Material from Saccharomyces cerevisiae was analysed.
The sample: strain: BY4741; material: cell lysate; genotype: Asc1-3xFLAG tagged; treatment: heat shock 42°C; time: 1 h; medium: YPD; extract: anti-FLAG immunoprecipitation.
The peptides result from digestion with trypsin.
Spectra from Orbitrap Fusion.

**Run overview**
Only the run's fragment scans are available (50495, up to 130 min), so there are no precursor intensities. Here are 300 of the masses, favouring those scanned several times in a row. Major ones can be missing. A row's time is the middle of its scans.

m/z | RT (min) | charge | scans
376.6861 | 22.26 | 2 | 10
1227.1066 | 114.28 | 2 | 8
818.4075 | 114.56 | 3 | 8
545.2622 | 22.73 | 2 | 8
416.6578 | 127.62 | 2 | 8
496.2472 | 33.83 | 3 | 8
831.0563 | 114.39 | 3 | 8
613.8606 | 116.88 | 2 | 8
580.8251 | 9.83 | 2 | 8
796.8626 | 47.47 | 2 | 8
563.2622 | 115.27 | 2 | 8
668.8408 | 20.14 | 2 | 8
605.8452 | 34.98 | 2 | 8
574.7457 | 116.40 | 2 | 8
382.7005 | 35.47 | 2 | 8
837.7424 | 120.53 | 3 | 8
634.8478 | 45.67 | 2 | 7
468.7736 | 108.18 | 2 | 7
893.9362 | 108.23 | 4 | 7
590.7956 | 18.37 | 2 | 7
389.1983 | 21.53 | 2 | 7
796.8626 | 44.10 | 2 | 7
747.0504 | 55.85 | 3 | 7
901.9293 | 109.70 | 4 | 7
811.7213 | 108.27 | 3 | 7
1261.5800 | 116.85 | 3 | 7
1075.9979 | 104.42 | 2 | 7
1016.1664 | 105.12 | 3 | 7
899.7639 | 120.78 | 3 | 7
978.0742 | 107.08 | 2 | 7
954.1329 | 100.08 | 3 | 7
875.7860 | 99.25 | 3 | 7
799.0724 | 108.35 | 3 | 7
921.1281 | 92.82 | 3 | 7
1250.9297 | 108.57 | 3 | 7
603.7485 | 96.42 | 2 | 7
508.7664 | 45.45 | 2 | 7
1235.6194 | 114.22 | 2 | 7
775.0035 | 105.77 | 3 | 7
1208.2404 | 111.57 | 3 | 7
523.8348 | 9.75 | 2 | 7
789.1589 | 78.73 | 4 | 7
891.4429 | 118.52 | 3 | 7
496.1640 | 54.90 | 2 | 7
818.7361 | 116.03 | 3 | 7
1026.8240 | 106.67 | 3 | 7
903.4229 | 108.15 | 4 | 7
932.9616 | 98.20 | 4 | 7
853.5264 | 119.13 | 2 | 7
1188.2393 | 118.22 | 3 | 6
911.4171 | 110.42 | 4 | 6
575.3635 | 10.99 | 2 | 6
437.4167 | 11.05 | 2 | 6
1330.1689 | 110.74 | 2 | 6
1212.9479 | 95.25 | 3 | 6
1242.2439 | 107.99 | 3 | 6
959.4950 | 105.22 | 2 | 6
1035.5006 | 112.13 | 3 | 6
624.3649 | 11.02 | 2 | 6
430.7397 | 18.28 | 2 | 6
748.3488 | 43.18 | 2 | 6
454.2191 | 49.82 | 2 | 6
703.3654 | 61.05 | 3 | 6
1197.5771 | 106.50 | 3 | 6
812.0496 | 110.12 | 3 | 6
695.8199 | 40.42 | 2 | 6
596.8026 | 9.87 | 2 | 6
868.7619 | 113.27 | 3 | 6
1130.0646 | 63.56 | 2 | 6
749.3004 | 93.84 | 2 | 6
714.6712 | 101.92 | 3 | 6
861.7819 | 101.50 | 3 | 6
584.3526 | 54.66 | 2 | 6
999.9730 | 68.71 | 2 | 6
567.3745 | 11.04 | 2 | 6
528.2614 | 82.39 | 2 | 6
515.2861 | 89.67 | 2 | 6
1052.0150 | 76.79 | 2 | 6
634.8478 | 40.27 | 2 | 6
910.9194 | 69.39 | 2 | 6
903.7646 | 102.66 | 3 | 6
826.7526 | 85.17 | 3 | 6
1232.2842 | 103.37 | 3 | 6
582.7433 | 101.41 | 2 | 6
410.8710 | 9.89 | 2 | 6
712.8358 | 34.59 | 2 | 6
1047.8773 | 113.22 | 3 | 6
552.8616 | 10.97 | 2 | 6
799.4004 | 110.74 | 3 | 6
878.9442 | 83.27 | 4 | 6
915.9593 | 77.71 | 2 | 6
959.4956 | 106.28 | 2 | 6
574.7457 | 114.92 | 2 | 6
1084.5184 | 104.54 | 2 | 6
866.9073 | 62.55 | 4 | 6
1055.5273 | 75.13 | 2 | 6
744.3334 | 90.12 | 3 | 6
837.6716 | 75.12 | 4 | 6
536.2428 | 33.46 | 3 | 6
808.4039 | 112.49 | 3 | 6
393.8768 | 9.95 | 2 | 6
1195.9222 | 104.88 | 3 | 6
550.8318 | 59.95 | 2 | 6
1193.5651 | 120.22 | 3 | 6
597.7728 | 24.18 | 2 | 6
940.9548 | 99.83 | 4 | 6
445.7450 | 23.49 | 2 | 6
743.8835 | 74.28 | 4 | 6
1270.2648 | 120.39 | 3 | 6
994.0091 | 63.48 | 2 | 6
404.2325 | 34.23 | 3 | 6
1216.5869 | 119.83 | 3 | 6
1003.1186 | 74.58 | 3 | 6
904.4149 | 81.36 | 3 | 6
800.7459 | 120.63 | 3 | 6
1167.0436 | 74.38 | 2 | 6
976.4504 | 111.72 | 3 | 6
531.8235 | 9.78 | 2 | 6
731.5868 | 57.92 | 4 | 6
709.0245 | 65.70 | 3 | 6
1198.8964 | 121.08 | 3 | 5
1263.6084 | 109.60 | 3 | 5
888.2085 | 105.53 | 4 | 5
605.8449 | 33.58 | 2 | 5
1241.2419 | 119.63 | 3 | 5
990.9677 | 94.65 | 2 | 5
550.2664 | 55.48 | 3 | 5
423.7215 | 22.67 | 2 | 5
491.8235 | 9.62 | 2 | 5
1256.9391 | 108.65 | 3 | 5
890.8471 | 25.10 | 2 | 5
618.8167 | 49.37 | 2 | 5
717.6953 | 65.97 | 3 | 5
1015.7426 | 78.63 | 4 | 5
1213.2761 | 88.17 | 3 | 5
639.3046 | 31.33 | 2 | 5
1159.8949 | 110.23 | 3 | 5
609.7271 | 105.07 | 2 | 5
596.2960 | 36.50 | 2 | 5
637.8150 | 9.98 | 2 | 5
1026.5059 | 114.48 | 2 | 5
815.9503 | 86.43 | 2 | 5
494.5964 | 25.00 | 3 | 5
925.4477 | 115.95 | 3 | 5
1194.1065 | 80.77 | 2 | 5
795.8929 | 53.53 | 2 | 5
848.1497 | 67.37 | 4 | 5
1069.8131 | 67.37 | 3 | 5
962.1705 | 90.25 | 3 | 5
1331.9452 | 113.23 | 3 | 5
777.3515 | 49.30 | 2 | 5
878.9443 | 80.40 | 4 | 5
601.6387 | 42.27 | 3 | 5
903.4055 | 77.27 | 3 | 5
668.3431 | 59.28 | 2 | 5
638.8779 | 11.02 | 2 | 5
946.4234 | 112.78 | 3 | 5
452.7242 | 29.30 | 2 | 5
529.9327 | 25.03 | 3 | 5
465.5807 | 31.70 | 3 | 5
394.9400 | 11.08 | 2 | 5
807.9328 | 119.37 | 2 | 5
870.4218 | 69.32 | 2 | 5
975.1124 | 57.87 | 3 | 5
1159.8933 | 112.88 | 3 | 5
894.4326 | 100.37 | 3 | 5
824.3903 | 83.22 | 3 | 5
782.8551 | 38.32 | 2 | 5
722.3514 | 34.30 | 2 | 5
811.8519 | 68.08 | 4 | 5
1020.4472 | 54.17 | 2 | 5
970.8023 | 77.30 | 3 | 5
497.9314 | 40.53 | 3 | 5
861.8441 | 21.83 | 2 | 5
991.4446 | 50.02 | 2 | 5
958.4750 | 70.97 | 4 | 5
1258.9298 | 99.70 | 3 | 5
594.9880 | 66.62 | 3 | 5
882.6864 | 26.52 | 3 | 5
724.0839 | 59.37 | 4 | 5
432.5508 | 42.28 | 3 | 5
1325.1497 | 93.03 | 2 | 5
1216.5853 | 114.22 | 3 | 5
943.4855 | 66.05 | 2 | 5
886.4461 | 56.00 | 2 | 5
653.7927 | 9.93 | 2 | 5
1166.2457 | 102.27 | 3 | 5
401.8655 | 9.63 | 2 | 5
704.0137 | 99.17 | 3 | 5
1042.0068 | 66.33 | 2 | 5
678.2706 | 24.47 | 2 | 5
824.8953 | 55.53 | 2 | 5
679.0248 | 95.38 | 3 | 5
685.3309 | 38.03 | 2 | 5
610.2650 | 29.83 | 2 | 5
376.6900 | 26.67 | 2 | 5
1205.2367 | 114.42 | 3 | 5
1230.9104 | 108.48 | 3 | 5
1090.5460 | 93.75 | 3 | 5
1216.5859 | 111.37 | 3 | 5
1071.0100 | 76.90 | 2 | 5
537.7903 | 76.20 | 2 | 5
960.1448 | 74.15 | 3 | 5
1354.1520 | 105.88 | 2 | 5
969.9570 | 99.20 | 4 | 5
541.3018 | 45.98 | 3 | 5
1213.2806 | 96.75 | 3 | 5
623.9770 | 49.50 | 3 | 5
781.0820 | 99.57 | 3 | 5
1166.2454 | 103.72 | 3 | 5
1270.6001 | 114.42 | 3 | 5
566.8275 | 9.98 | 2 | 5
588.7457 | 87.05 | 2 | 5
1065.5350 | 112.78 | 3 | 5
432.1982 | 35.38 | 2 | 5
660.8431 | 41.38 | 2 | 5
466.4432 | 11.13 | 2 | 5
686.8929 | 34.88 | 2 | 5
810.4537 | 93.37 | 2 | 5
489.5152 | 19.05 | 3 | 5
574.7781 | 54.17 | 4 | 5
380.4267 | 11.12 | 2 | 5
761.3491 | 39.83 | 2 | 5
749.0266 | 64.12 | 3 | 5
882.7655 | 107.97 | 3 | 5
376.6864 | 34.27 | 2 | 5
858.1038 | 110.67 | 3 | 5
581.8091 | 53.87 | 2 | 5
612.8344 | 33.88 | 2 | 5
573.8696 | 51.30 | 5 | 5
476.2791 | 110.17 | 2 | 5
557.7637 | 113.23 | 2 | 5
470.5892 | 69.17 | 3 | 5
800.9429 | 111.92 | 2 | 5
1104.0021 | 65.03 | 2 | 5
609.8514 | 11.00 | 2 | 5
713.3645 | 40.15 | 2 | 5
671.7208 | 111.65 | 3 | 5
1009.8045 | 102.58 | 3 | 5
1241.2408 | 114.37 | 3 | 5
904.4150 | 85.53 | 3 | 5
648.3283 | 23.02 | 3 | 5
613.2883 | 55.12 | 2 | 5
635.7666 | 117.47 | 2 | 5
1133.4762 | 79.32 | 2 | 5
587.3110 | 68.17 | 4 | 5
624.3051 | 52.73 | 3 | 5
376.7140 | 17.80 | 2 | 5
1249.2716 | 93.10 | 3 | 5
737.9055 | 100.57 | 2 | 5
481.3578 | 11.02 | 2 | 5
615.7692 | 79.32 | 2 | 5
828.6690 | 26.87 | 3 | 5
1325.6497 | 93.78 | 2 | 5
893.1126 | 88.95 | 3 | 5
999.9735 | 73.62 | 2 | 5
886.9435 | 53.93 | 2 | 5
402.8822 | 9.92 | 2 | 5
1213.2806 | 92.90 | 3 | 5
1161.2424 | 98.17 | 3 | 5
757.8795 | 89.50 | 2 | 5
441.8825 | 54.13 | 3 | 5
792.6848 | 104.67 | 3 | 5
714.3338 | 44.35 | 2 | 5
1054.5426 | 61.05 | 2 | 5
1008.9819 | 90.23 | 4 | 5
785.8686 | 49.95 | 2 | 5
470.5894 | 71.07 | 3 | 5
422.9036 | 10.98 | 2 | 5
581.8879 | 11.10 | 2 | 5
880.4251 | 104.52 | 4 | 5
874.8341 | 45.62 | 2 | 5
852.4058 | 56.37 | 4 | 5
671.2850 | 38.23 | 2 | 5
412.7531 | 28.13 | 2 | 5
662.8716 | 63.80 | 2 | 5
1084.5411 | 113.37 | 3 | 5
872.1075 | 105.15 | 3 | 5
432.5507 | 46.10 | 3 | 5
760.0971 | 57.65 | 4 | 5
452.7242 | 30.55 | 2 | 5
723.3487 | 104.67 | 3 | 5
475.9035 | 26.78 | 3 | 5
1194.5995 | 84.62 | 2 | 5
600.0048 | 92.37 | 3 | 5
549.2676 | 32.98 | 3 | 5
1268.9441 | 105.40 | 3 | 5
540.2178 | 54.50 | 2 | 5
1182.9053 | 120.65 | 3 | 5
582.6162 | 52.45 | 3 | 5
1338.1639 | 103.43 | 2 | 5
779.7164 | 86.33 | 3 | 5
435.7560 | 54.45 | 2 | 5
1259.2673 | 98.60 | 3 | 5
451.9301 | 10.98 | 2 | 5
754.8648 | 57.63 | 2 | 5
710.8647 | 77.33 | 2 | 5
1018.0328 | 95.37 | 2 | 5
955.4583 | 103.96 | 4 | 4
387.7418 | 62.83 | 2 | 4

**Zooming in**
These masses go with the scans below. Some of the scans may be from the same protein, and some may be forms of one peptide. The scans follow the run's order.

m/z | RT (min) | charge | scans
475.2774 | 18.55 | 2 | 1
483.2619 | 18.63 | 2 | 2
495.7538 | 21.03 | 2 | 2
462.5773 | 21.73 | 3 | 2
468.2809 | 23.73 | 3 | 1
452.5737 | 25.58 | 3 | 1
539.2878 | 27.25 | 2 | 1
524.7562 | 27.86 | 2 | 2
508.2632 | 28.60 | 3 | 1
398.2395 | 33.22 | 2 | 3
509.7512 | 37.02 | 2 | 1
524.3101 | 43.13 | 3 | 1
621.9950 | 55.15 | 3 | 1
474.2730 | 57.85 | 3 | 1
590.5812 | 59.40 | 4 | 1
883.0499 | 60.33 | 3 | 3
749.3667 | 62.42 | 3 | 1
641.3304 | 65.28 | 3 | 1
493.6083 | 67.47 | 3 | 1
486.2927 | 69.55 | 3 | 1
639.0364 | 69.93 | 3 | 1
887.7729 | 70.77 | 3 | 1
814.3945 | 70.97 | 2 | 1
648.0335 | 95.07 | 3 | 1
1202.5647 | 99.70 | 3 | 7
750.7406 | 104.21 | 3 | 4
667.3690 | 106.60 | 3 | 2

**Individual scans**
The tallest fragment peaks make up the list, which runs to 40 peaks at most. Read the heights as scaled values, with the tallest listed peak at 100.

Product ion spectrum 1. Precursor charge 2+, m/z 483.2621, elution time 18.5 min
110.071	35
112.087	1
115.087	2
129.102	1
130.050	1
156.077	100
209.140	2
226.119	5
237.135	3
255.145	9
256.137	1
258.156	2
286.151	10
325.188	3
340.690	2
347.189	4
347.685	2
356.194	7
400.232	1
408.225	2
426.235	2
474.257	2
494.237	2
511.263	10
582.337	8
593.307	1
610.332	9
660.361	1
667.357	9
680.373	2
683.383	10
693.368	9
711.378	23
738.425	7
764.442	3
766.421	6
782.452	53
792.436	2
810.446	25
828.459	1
Call: no peptide assigned

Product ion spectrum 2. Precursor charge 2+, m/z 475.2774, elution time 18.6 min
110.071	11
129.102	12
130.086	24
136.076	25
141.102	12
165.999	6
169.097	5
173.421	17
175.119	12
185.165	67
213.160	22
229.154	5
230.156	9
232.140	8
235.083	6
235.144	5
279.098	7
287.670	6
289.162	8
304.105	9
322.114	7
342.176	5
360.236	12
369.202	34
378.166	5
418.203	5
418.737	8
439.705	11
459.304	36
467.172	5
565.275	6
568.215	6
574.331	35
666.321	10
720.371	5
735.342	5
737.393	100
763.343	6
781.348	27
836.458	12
Call: LVYDVKGR (99%)
Source protein: Small ribosomal subunit protein eS4B (RPS4B, P0CX36)
Identified fragments: 175.119 (y1), 232.140 (y2), 360.236 (y3), 459.304 (y4), 230.156 (y4++), 574.331 (y5), 287.670 (y5++), 737.393 (y6), 369.202 (y6++), 836.458 (y7), 418.737 (y7++), 213.160 (b2), 720.371 (y6-NH3), 185.165 (a2), 279.098 (int. YD), 378.166 (int. VYD), 136.076 (Y immonium)

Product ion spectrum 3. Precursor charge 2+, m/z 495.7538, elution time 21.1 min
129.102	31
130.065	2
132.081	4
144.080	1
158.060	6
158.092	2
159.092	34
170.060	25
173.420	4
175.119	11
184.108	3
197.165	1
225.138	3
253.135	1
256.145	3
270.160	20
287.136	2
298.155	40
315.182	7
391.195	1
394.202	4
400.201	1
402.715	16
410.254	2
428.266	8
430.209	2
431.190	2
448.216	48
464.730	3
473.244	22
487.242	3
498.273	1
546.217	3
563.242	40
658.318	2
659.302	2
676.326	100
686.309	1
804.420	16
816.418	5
Call: WKIDGSER (99%)
Identified fragments: 175.119 (y1), 391.195 (y3), 448.216 (y4), 563.242 (y5), 676.326 (y6), 804.420 (y7), 402.715 (y7++), 315.182 (b2), 428.266 (b3), 158.092 (y1-NH3), 287.136 (y2-NH3), 430.209 (y4-H2O), 431.190 (y4-NH3), 546.217 (y5-NH3), 658.318 (y6-H2O), 659.302 (y6-NH3), 394.202 (y7-NH3++), 298.155 (b2-NH3), 410.254 (b3-H2O), 487.242 (precursor-NH3++), 159.092 (W immonium)

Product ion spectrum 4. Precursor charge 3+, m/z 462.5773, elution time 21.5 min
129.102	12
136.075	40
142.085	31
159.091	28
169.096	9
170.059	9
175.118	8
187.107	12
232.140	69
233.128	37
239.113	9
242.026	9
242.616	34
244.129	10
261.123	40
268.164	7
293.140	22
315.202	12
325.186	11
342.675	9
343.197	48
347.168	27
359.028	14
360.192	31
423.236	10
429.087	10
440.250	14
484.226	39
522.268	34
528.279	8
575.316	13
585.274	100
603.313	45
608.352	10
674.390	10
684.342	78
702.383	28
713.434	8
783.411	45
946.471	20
Call: K(cm)GVPYVVTHDGR (70%)
Source protein: Small ribosomal subunit protein eS4B (RPS4B, P0CX36), if the peptide is right
Identified fragments: 175.118 (y1), 232.140 (y2), 347.168 (y3), 484.226 (y4), 242.616 (y4++), 585.274 (y5), 293.140 (y5++), 684.342 (y6), 342.675 (y6++), 783.411 (y7), 946.471 (y8), 522.268 (y9++), 244.129 (b2), 343.197 (b3), 440.250 (b4), 603.313 (b5), 702.383 (b6), 325.186 (b3-H2O), 315.202 (a3), 575.316 (a5), 674.390 (a6), 233.128 (int. PY-CO), 239.113 (int. TH), 261.123 (int. PY), 360.192 (int. VPY), 136.075 (Y immonium)

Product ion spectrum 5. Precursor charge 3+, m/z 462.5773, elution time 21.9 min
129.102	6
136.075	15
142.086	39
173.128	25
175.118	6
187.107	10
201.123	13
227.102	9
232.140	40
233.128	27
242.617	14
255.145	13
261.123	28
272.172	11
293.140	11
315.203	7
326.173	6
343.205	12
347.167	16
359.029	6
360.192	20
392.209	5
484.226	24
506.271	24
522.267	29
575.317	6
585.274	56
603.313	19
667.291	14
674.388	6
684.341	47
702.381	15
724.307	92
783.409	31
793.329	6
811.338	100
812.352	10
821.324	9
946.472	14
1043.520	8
Call: K(cm)GVPYVVTHDGR (75%)
Source protein: Small ribosomal subunit protein eS4B (RPS4B, P0CX36), if the peptide is right
Identified fragments: 175.118 (y1), 232.140 (y2), 347.167 (y3), 484.226 (y4), 242.617 (y4++), 585.274 (y5), 293.140 (y5++), 684.341 (y6), 783.409 (y7), 392.209 (y7++), 946.472 (y8), 1043.520 (y9), 522.267 (y9++), 603.313 (b5), 702.381 (b6), 227.102 (b2-NH3), 326.173 (b3-NH3), 315.203 (a3), 575.317 (a5), 674.388 (a6), 173.128 (int. VT-CO), 201.123 (int. VT), 233.128 (int. PY-CO), 261.123 (int. PY), 360.192 (int. VPY), 136.075 (Y immonium)

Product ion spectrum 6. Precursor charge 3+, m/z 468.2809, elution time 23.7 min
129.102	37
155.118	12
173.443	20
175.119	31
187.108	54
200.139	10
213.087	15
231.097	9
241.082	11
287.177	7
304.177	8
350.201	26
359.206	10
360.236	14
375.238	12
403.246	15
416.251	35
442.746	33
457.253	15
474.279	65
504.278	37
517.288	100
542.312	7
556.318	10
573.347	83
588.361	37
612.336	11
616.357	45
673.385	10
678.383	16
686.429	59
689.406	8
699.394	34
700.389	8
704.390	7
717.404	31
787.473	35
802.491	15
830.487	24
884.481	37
Call: RFVNVTLVNGKR (99%)
Source protein: Small ribosomal subunit protein eS30A (RPS30A, P0CX33)
Identified fragments: 175.119 (y1), 360.236 (y3), 474.279 (y4), 573.347 (y5), 287.177 (y5++), 686.429 (y6), 787.473 (y7), 304.177 (b2), 403.246 (b3), 517.288 (b4), 616.357 (b5), 717.404 (b6), 359.206 (b6++), 830.487 (b7), 457.253 (y4-NH3), 556.318 (y5-NH3), 699.394 (b6-H2O), 350.201 (b6-H2O++), 588.361 (a5), 689.406 (a6), 802.491 (a7)

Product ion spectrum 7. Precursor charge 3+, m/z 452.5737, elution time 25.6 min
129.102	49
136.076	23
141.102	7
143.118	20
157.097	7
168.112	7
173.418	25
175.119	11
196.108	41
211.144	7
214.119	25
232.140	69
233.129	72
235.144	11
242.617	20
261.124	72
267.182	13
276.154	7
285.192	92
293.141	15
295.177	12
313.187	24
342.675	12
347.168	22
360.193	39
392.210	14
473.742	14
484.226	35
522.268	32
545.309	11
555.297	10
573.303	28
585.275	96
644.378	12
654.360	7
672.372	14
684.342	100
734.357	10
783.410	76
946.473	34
Call: (fo)-KGVPYVVTHDGR (85%)
Source protein: Small ribosomal subunit protein eS4B (RPS4B, P0CX36)
Identified fragments: 175.119 (y1), 232.140 (y2), 347.168 (y3), 484.226 (y4), 242.617 (y4++), 585.275 (y5), 293.141 (y5++), 684.342 (y6), 342.675 (y6++), 783.410 (y7), 392.210 (y7++), 946.473 (y8), 473.742 (y8++), 522.268 (y9++), 157.097 (b1), 214.119 (b2), 313.187 (b3), 573.303 (b5), 672.372 (b6), 196.108 (b2-H2O), 295.177 (b3-H2O), 555.297 (b5-H2O), 654.360 (b6-H2O), 129.102 (a1), 285.192 (a3), 545.309 (a5), 644.378 (a6), 233.129 (int. PY-CO), 261.124 (int. PY), 360.193 (int. VPY), 136.076 (Y immonium)

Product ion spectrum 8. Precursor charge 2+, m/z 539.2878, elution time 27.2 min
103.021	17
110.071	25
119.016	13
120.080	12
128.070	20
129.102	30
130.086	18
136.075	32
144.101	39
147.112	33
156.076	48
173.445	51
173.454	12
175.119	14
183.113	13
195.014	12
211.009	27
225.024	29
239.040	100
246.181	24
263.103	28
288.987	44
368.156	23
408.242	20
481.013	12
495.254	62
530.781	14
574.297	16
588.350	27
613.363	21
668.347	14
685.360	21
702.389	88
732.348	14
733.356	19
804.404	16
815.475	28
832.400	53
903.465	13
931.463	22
Call: (fo)-YALNGREVK (85%)
Source protein: Small ribosomal subunit protein eS4B (RPS4B, P0CX36)
Identified fragments: 147.112 (y1), 246.181 (y2), 588.350 (y5), 702.389 (y6), 815.475 (y7), 408.242 (y7++), 263.103 (b2), 832.400 (b7), 931.463 (b8), 129.102 (y1-H2O), 130.086 (y1-NH3), 685.360 (y6-NH3), 804.404 (a7), 903.465 (a8), 530.781 (precursor-NH3++), 136.075 (Y immonium)

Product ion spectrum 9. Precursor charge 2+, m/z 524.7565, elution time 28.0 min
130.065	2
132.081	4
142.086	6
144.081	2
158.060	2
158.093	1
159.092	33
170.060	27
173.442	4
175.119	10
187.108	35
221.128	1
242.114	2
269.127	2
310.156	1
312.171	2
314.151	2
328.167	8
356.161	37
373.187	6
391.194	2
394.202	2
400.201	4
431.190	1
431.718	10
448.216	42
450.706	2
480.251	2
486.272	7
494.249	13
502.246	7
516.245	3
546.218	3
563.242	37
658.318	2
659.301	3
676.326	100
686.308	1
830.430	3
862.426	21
Relative to scan 3, this peptide measures about 58.01 Da heavier. Recurring here: that scan's y1, y3, y4, y5 and y6. Shifted by that mass, divided by the ion's charge: scan 3's b2 to 373.187, b3 to 486.272, y7 to 862.426, y7++ to 431.718.
Call: WK(cm)IDGSER (75%)
Identified fragments: 175.119 (y1), 391.194 (y3), 448.216 (y4), 563.242 (y5), 676.326 (y6), 862.426 (y7), 431.718 (y7++), 373.187 (b2), 486.272 (b3), 658.318 (b5), 158.093 (y1-NH3), 431.190 (y4-NH3), 546.218 (y5-NH3), 659.301 (y6-NH3), 356.161 (b2-NH3), 516.245 (precursor-NH3++), 159.092 (W immonium)

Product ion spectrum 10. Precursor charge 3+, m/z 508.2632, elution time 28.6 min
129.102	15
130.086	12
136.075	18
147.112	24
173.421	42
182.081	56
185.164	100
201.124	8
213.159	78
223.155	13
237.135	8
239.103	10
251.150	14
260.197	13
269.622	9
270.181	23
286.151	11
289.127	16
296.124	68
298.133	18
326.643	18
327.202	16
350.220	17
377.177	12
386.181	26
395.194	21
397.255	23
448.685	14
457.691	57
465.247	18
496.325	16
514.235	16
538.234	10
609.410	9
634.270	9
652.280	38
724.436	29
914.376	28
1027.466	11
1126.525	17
Call: ERHDGGFDLVHIK (99%)
Source protein: Small ribosomal subunit protein eS4B (RPS4B, P0CX36)
Identified fragments: 147.112 (y1), 260.197 (y2), 397.255 (y3), 496.325 (y4), 609.410 (y5), 724.436 (y6), 465.247 (y12+++), 286.151 (b2), 538.234 (b4), 269.622 (b4++), 298.133 (b5++), 652.280 (b6), 326.643 (b6++), 914.376 (b8), 457.691 (b8++), 1027.466 (b9), 514.235 (b9++), 1126.525 (b10), 129.102 (y1-H2O), 130.086 (y1-NH3), 289.127 (b5-H2O++), 634.270 (b6-H2O), 448.685 (b8-H2O++), 185.164 (int. LV-CO), 213.159 (int. LV), 223.155 (int. HI-CO), 237.135 (int. VH), 251.150 (int. HI), 350.220 (int. LVH)

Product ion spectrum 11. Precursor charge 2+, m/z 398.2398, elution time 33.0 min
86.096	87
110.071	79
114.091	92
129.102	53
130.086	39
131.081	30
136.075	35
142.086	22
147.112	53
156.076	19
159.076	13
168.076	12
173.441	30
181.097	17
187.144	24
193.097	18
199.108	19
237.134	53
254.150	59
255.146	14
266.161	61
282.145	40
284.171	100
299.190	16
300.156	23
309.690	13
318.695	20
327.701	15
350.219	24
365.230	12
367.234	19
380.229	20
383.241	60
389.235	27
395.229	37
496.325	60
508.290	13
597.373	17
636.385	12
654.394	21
Call: (fo)-IGTIVHK (90%)
Source protein: Small ribosomal subunit protein eS4B (RPS4B, P0CX36)
Identified fragments: 147.112 (y1), 284.171 (y2), 383.241 (y3), 496.325 (y4), 597.373 (y5), 299.190 (y5++), 654.394 (y6), 327.701 (y6++), 142.086 (b1), 199.108 (b2), 300.156 (b3), 129.102 (y1-H2O), 130.086 (y1-NH3), 266.161 (y2-H2O), 365.230 (y3-H2O), 636.385 (y6-H2O), 318.695 (y6-H2O++), 181.097 (b2-H2O), 282.145 (b3-H2O), 395.229 (b4-H2O), 114.091 (a1), 389.235 (precursor-H2O++), 131.081 (int. GT-CO), 159.076 (int. GT), 237.134 (int. VH), 350.219 (int. IVH), 86.096 (L/I immonium), 110.071 (H immonium)

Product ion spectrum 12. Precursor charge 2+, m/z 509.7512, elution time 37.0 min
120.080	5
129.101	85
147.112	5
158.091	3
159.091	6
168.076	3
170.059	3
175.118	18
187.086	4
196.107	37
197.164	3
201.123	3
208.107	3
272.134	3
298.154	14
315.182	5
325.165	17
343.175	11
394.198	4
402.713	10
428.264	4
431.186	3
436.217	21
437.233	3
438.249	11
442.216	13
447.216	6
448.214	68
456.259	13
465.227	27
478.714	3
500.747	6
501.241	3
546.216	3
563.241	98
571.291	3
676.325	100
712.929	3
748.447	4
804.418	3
Relative to scan 3, the neutral mass is about 27.99 Da heavier. Recurring here: scan 3's y1, y4, y5, y6, y7 and y7++. Moved by the same mass: that scan's b2 to 343.175, b3 to 456.259.
Call: (fo)-WKIDGSER (90%)
Identified fragments: 175.118 (y1), 448.214 (y4), 563.241 (y5), 676.325 (y6), 804.418 (y7), 402.713 (y7++), 343.175 (b2), 456.259 (b3), 571.291 (b4), 158.091 (y1-NH3), 431.186 (y4-NH3), 546.216 (y5-NH3), 394.198 (y7-NH3++), 325.165 (b2-H2O), 438.249 (b3-H2O), 187.086 (a1), 315.182 (a2), 428.264 (a3), 500.747 (precursor-H2O++), 501.241 (precursor-NH3++), 159.091 (W immonium)

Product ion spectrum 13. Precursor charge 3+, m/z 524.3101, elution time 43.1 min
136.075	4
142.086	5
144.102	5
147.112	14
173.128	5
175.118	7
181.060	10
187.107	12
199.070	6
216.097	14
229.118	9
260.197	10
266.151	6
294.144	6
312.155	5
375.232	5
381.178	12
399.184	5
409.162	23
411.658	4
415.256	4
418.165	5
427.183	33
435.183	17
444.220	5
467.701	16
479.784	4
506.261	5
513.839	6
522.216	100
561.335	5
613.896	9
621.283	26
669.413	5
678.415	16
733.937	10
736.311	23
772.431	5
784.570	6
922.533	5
Call: SQESINQKLALVIK (90%)
Source protein: Large ribosomal subunit protein eL30 (RPL30, P14120)
Identified fragments: 147.112 (y1), 260.197 (y2), 784.570 (y7), 513.839 (y9++), 613.896 (y11++), 678.415 (y12++), 216.097 (b2), 669.413 (y12-H2O++), 733.937 (y13-NH3++), 199.070 (b2-NH3), 506.261 (b9-NH3++)

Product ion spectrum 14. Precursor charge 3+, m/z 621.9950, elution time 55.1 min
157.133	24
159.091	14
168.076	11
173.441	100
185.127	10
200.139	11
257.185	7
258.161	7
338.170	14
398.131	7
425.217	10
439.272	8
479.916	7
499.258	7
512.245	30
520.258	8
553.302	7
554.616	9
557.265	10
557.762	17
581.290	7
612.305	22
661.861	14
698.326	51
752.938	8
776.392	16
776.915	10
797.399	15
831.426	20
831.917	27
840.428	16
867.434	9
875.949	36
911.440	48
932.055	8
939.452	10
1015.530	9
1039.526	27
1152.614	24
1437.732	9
Call: LAQNDGLLKNVWSYSR (99%)
Source protein: Small ribosomal subunit protein eS21A (RPS21A, P0C0V8) (or a close relative)
Identified fragments: 425.217 (y3), 512.245 (y4), 698.326 (y5), 797.399 (y6), 911.440 (y7), 1039.526 (y8), 1152.614 (y9), 661.861 (y11++), 1437.732 (y12), 776.392 (y13++), 840.428 (y14++), 875.949 (y15++), 185.127 (b2), 831.426 (y14-H2O++), 831.917 (y14-NH3++), 867.434 (y15-NH3++), 157.133 (a2), 159.091 (W immonium)

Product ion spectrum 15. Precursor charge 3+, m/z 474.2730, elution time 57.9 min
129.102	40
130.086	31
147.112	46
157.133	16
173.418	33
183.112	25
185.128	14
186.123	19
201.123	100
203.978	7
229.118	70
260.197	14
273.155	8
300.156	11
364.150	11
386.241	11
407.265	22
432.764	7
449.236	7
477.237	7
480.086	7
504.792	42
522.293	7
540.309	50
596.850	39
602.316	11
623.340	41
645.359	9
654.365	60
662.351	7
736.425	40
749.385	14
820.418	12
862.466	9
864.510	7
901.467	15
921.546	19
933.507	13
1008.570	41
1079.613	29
Call: IDLASGKITDFIK (99%)
Source protein: Small ribosomal subunit protein eS4B (RPS4B, P0CX36)
Identified fragments: 147.112 (y1), 260.197 (y2), 407.265 (y3), 522.293 (y4), 623.340 (y5), 736.425 (y6), 864.510 (y7), 432.764 (y7++), 921.546 (y8), 1008.570 (y9), 504.792 (y9++), 1079.613 (y10), 540.309 (y10++), 596.850 (y11++), 654.365 (y12++), 229.118 (b2), 129.102 (y1-H2O), 130.086 (y1-NH3), 645.359 (y12-H2O++), 201.123 (a2), 157.133 (int. LA-CO), 185.128 (int. LA), 186.123 (int. GK), 273.155 (int. SGK), 300.156 (int. DLA), 364.150 (int. TDF), 386.241 (int. SGKI), 477.237 (int. ITDF)

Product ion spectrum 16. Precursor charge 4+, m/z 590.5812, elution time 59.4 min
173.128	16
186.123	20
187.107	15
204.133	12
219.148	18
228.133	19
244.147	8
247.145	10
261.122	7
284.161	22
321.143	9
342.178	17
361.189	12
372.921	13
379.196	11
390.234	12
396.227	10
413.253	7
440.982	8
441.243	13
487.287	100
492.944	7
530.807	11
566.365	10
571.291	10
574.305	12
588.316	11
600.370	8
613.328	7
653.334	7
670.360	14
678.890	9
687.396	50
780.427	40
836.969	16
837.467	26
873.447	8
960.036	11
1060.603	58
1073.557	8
Call: LNNVFVIGEQGKPYISLPK(cm)GK (75%)
Source protein: Small ribosomal subunit protein eS4B (RPS4B, P0CX36), if the peptide is right
Identified fragments: 204.133 (y2), 390.234 (y3), 487.287 (y4), 244.147 (y4++), 600.370 (y5), 1060.603 (y9), 530.807 (y9++), 960.036 (y17++), 228.133 (b2), 342.178 (b3), 441.243 (b4), 588.316 (b5), 687.396 (b6), 780.427 (b14++), 836.969 (b15++), 186.123 (y2-H2O), 187.107 (y2-NH3), 678.890 (y12-NH3++), 571.291 (b5-NH3), 670.360 (b6-NH3), 413.253 (a4), 219.148 (int. VF-CO), 247.145 (int. VF), 261.122 (int. PY), 284.161 (int. PK(cm)), 361.189 (int. NVF), 837.467 (b15++ 13C)

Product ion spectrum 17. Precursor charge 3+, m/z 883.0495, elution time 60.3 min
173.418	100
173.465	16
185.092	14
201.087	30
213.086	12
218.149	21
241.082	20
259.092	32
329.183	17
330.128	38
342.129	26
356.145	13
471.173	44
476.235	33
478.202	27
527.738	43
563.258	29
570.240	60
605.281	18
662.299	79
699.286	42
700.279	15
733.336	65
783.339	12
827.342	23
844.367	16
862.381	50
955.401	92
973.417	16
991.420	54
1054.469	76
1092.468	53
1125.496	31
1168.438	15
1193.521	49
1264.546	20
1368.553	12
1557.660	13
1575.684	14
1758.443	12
Call: DPEEVEQQVAEEATTEEAGEEEAK (98%)
Source protein: Small ribosomal subunit protein uS2A (RPS0A, P32905)
Identified fragments: 218.149 (y2), 476.235 (y4), 605.281 (y5), 662.299 (y6), 733.336 (y7), 862.381 (y8), 991.420 (y9), 1092.468 (y10), 1193.521 (y11), 1264.546 (y12), 213.086 (b2), 342.129 (b3), 471.173 (b4), 570.240 (b5), 699.286 (b6), 827.342 (b7), 955.401 (b8), 1054.469 (b9), 1125.496 (b10), 329.183 (y3-H2O), 844.367 (y8-H2O), 973.417 (y9-H2O), 185.092 (a2), 201.087 (int. AE), 241.082 (int. EE-H2O), 259.092 (int. EE), 330.128 (int. AEE), 356.145 (int. PEE)

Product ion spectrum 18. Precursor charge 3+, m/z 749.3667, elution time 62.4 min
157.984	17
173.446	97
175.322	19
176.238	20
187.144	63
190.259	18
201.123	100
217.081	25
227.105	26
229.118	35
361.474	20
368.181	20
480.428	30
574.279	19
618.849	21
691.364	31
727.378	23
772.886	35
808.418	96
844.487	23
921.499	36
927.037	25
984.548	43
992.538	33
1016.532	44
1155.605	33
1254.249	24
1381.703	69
Call: DLSEASVYPEYALPK(cm)TYNK (35%)
Source protein: Small ribosomal subunit protein eS26A (RPS26A, P39938) (or a close relative), if the peptide is right
Identified fragments: 808.418 (y6), 921.499 (y7), 992.538 (y8), 1155.605 (y9), 1381.703 (y11), 772.886 (y12++), 229.118 (b2), 201.123 (a2), 217.081 (int. SE)

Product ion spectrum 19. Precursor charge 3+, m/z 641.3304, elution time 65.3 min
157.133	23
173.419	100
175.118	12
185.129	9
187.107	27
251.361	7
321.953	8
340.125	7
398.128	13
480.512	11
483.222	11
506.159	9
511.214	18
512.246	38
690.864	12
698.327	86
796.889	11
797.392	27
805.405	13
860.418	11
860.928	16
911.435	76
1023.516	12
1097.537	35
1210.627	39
Against scan 14, this peptide measures about 58.01 Da heavier. Recurring here: that scan's b2, y4, y5, y6 and y7. Moved by the same mass, divided by the ion's charge: scan 14's y8 to 1097.537, y9 to 1210.627, y11++ to 690.864, y13++ to 805.405.
Call: LAQNDGLLK(cm)NVWSYSR (75%)
Source protein: Small ribosomal subunit protein eS21A (RPS21A, P0C0V8) (or a close relative), if the peptide is right
Identified fragments: 175.118 (y1), 512.246 (y4), 698.327 (y5), 797.392 (y6), 911.435 (y7), 1097.537 (y8), 1210.627 (y9), 690.864 (y11++), 805.405 (y13++), 185.129 (b2), 796.889 (y13-NH3++), 860.418 (y14-H2O++), 860.928 (y14-NH3++), 157.133 (a2)

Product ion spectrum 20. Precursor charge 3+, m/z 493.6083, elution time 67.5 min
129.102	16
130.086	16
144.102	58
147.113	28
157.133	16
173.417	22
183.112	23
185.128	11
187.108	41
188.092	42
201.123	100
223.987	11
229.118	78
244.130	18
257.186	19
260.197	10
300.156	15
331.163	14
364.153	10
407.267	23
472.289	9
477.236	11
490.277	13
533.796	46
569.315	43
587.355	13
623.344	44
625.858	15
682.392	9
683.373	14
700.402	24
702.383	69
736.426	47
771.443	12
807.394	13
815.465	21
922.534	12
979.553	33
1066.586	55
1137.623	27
Relative to scan 15, the neutral mass is about 58.01 Da heavier. Recurring here: scan 15's b2, y1, y2, y3, y5 and y6. Moved by the same mass, divided by the ion's charge: that scan's y7 to 922.534, y8 to 979.553, y9 to 1066.586, y9++ to 533.796, y10 to 1137.623.
Call: IDLASGK(cm)ITDFIK (75%)
Source protein: Small ribosomal subunit protein eS4B (RPS4B, P0CX36), if the peptide is right
Identified fragments: 147.113 (y1), 260.197 (y2), 407.267 (y3), 623.344 (y5), 736.426 (y6), 922.534 (y7), 979.553 (y8), 490.277 (y8++), 1066.586 (y9), 533.796 (y9++), 1137.623 (y10), 569.315 (y10++), 625.858 (y11++), 683.373 (y12++), 229.118 (b2), 129.102 (y1-H2O), 130.086 (y1-NH3), 201.123 (a2), 157.133 (int. LA-CO), 185.128 (int. LA), 244.130 (int. GK(cm)), 300.156 (int. DLA), 331.163 (int. SGK(cm)), 364.153 (int. TDF), 477.236 (int. ITDF)

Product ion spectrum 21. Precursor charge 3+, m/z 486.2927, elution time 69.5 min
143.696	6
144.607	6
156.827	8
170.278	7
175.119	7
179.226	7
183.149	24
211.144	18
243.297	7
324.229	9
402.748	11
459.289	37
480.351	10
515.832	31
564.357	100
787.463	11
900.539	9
Call: ESLPLIVFLRNR (90%)
Source protein: Small ribosomal subunit protein eS4B (RPS4B, P0CX36)
Identified fragments: 175.119 (y1), 402.748 (y6++), 459.289 (y7++), 515.832 (y8++), 564.357 (y9++), 787.463 (y6-NH3), 900.539 (y7-NH3), 183.149 (int. LP-CO), 211.144 (int. LP), 324.229 (int. LPL)

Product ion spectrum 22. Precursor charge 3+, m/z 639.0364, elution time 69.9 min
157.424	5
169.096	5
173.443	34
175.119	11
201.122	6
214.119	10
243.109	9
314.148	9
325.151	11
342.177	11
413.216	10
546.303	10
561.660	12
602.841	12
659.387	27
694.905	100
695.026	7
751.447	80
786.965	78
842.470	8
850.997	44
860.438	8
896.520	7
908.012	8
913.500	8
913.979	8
Call: VNQAIALLTIGAREAAFR picked at isotope +1 (99%)
Source protein: Small ribosomal subunit protein uS7 (RPS5, P26783)
Identified fragments: 175.119 (y1), 546.303 (y10++), 602.841 (y11++), 659.387 (y12++), 694.905 (y13++), 751.447 (y14++), 786.965 (y15++), 850.997 (y16++), 908.012 (y17++), 214.119 (b2), 342.177 (b3), 413.216 (b4), 860.438 (y8-NH3), 325.151 (b3-NH3), 243.109 (int. NQ), 314.148 (int. NQA)

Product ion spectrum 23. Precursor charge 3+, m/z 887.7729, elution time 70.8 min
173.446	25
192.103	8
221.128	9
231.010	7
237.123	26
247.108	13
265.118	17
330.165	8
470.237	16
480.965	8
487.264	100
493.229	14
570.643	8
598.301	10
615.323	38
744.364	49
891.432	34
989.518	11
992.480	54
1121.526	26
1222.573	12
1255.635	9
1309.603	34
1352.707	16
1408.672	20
Call: YTLDVEAFKSVVSTETFEQPSQR (99%)
Source protein: Large ribosomal subunit protein eL27A (RPL27A, P0C2H6) (or a close relative)
Identified fragments: 487.264 (y4), 615.323 (y5), 744.364 (y6), 891.432 (y7), 992.480 (y8), 1121.526 (y9), 1222.573 (y10), 1309.603 (y11), 1408.672 (y12), 265.118 (b2), 493.229 (b4), 1352.707 (b12), 470.237 (y4-NH3), 598.301 (y5-NH3), 247.108 (b2-H2O), 237.123 (a2), 330.165 (int. TLD)

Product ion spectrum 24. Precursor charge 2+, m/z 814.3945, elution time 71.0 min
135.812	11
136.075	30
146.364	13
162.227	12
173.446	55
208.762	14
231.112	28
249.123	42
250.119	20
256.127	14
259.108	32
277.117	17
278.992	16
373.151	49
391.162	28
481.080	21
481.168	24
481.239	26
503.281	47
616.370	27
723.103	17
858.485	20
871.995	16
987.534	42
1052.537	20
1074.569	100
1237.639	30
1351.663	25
Call: EFNYSEELIDQLK (99%)
Source protein: V-type proton ATPase subunit C (VMA5, P31412)
Identified fragments: 503.281 (y4), 616.370 (y5), 858.485 (y7), 987.534 (y8), 1074.569 (y9), 1237.639 (y10), 1351.663 (y11), 277.117 (b2), 391.162 (b3), 259.108 (b2-H2O), 373.151 (b3-H2O), 249.123 (a2), 136.075 (Y immonium)

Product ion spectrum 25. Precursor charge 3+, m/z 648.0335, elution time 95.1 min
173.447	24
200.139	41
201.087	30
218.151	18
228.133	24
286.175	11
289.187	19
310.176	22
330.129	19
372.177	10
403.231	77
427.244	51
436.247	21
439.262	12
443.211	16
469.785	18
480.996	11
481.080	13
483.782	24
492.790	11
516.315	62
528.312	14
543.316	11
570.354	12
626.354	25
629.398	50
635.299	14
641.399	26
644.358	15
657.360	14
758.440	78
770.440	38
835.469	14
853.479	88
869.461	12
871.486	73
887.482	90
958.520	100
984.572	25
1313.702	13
Call: NIKTIAETLAEELINAAK (99%)
Source protein: Small ribosomal subunit protein uS7 (RPS5, P26783)
Identified fragments: 218.151 (y2), 289.187 (y3), 403.231 (y4), 516.315 (y5), 629.398 (y6), 758.440 (y7), 887.482 (y8), 958.520 (y9), 228.133 (b2), 570.354 (b5), 641.399 (b6), 770.440 (b7), 871.486 (b8), 436.247 (b8++), 984.572 (b9), 492.790 (b9++), 528.312 (b10++), 1313.702 (b12), 439.262 (b4-H2O), 853.479 (b8-H2O), 427.244 (b8-H2O++), 483.782 (b9-H2O++), 200.139 (a2), 201.087 (int. AE), 286.175 (int. TIA), 330.129 (int. AEE), 372.177 (int. EEL), 443.211 (int. LAEE)

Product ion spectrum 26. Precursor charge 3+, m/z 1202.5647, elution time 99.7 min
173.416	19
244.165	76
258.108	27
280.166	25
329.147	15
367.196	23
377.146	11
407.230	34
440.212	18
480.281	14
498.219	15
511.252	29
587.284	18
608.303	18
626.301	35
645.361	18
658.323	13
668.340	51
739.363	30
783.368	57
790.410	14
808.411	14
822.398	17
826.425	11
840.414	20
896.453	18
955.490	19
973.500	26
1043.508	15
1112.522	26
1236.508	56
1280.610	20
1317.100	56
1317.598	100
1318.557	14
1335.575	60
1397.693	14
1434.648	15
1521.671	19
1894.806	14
Call: unassigned

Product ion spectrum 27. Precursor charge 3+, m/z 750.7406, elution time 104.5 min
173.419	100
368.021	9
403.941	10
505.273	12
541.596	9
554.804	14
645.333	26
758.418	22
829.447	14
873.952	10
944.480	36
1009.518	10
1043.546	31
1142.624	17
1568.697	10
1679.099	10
Call: VLTDQNPIQVVVDAITNTGPR (90%)
Source protein: Small ribosomal subunit protein uS7 (RPS5, P26783)
Identified fragments: 645.333 (y6), 758.418 (y7), 829.447 (y8), 944.480 (y9), 1043.546 (y10), 1142.624 (y11), 1009.518 (b9)

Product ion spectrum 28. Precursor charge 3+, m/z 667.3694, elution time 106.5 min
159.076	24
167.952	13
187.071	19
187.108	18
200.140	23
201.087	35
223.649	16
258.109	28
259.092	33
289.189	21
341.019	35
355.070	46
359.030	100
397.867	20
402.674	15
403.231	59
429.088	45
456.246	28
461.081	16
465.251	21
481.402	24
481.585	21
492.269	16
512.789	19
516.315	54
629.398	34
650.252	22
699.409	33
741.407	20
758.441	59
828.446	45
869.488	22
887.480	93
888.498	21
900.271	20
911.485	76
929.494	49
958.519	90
Relative to scan 25, the neutral mass is about 58.01 Da heavier. Shared peaks include scan 25's y3, y4, y5, y6, y7, y8 and y9. Moved by the same mass, divided by the ion's charge: scan 25's b6 to 699.409, b7 to 828.446, b8 to 929.494, b8++ to 465.251.
Call: NIK(cm)TIAETLAEELINAAK (65%)
Source protein: Small ribosomal subunit protein uS7 (RPS5, P26783), if the peptide is right
Identified fragments: 289.189 (y3), 403.231 (y4), 516.315 (y5), 629.398 (y6), 758.441 (y7), 887.480 (y8), 958.519 (y9), 699.409 (b6), 828.446 (b7), 929.494 (b8), 465.251 (b8++), 741.407 (y7-NH3), 911.485 (b8-H2O), 456.246 (b8-H2O++), 512.789 (b9-H2O++), 200.140 (a2), 201.087 (int. AE), 259.092 (int. EE)

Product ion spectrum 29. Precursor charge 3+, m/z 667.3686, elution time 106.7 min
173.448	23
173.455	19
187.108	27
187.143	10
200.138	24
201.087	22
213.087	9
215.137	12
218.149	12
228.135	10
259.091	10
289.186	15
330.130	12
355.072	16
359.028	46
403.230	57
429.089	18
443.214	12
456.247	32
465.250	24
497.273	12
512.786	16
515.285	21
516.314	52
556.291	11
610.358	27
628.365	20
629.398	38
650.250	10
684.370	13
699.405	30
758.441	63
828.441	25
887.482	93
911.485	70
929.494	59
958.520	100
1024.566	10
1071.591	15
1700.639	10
Against scan 25, the neutral mass is about 58.01 Da heavier. Recurring here: scan 25's y2, y3, y4, y5, y6, y7, y8 and y9. Moved by the same mass, divided by the ion's charge: scan 25's b5 to 628.365, b6 to 699.405, b7 to 828.441, b8 to 929.494, b8++ to 465.250.
Call: NIK(cm)TIAETLAEELINAAK (75%)
Source protein: Small ribosomal subunit protein uS7 (RPS5, P26783), if the peptide is right
Identified fragments: 218.149 (y2), 289.186 (y3), 403.230 (y4), 516.314 (y5), 629.398 (y6), 758.441 (y7), 887.482 (y8), 958.520 (y9), 228.135 (b2), 515.285 (b4), 628.365 (b5), 699.405 (b6), 828.441 (b7), 929.494 (b8), 465.250 (b8++), 497.273 (b4-H2O), 610.358 (b5-H2O), 911.485 (b8-H2O), 456.247 (b8-H2O++), 1024.566 (b9-H2O), 512.786 (b9-H2O++), 200.138 (a2), 187.143 (int. TI-CO), 201.087 (int. AE), 215.137 (int. TI), 259.091 (int. EE), 330.130 (int. AEE), 443.214 (int. LAEE)

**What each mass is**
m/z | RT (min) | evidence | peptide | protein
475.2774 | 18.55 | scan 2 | LVYDVKGR | RPS4B
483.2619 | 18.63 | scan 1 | no label | -
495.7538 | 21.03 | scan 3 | WKIDGSER | -
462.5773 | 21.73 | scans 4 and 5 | K(cm)GVPYVVTHDGR (uncertain) | RPS4B, if the peptide is right
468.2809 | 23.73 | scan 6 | RFVNVTLVNGKR | RPS30A
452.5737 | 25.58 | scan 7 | (fo)-KGVPYVVTHDGR | RPS4B
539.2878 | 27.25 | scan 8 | (fo)-YALNGREVK | RPS4B
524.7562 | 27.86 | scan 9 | WK(cm)IDGSER (uncertain) | -
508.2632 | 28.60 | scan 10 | ERHDGGFDLVHIK | RPS4B
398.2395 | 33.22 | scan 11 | (fo)-IGTIVHK | RPS4B
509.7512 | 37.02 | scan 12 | (fo)-WKIDGSER | -
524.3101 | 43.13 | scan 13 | SQESINQKLALVIK | RPL30
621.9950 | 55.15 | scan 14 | LAQNDGLLKNVWSYSR | RPS21A (or a close relative)
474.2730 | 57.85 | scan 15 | IDLASGKITDFIK | RPS4B
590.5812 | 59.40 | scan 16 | LNNVFVIGEQGKPYISLPK(cm)GK (uncertain) | RPS4B, if the peptide is right
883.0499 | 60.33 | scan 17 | DPEEVEQQVAEEATTEEAGEEEAK | RPS0A
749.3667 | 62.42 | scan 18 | DLSEASVYPEYALPK(cm)TYNK (only a guess) | RPS26A (or a close relative), if the peptide is right
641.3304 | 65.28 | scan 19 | LAQNDGLLK(cm)NVWSYSR (uncertain) | RPS21A (or a close relative), if the peptide is right
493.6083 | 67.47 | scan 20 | IDLASGK(cm)ITDFIK (uncertain) | RPS4B, if the peptide is right
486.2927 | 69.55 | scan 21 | ESLPLIVFLRNR | RPS4B
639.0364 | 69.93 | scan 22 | VNQAIALLTIGAREAAFR picked at isotope +1 | RPS5
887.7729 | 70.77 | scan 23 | YTLDVEAFKSVVSTETFEQPSQR | RPL27A (or a close relative)
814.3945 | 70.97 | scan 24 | EFNYSEELIDQLK | VMA5
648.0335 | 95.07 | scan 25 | NIKTIAETLAEELINAAK | RPS5
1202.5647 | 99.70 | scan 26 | no label | -
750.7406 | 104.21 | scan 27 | VLTDQNPIQVVVDAITNTGPR | RPS5
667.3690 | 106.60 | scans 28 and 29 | NIK(cm)TIAETLAEELINAAK (uncertain) | RPS5, if the peptide is right

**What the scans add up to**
- Scans 2, 7, 8, 10, 11, 15 and 21: 7 peptides of Small ribosomal subunit protein eS4B (RPS4B, P0CX36). These scans cover residues 40-51, 54-62, 101-108, 134-145, 162-174 and 192-211 of its 261 residues. Scans 4, 5, 16 and 20 may belong here too.
- Scans 22, 25 and 27: 3 peptides of Small ribosomal subunit protein uS7 (RPS5, P26783). These scans cover residues 123-143 and 168-203 of its 225 residues. Scans 28 and 29 may belong here too.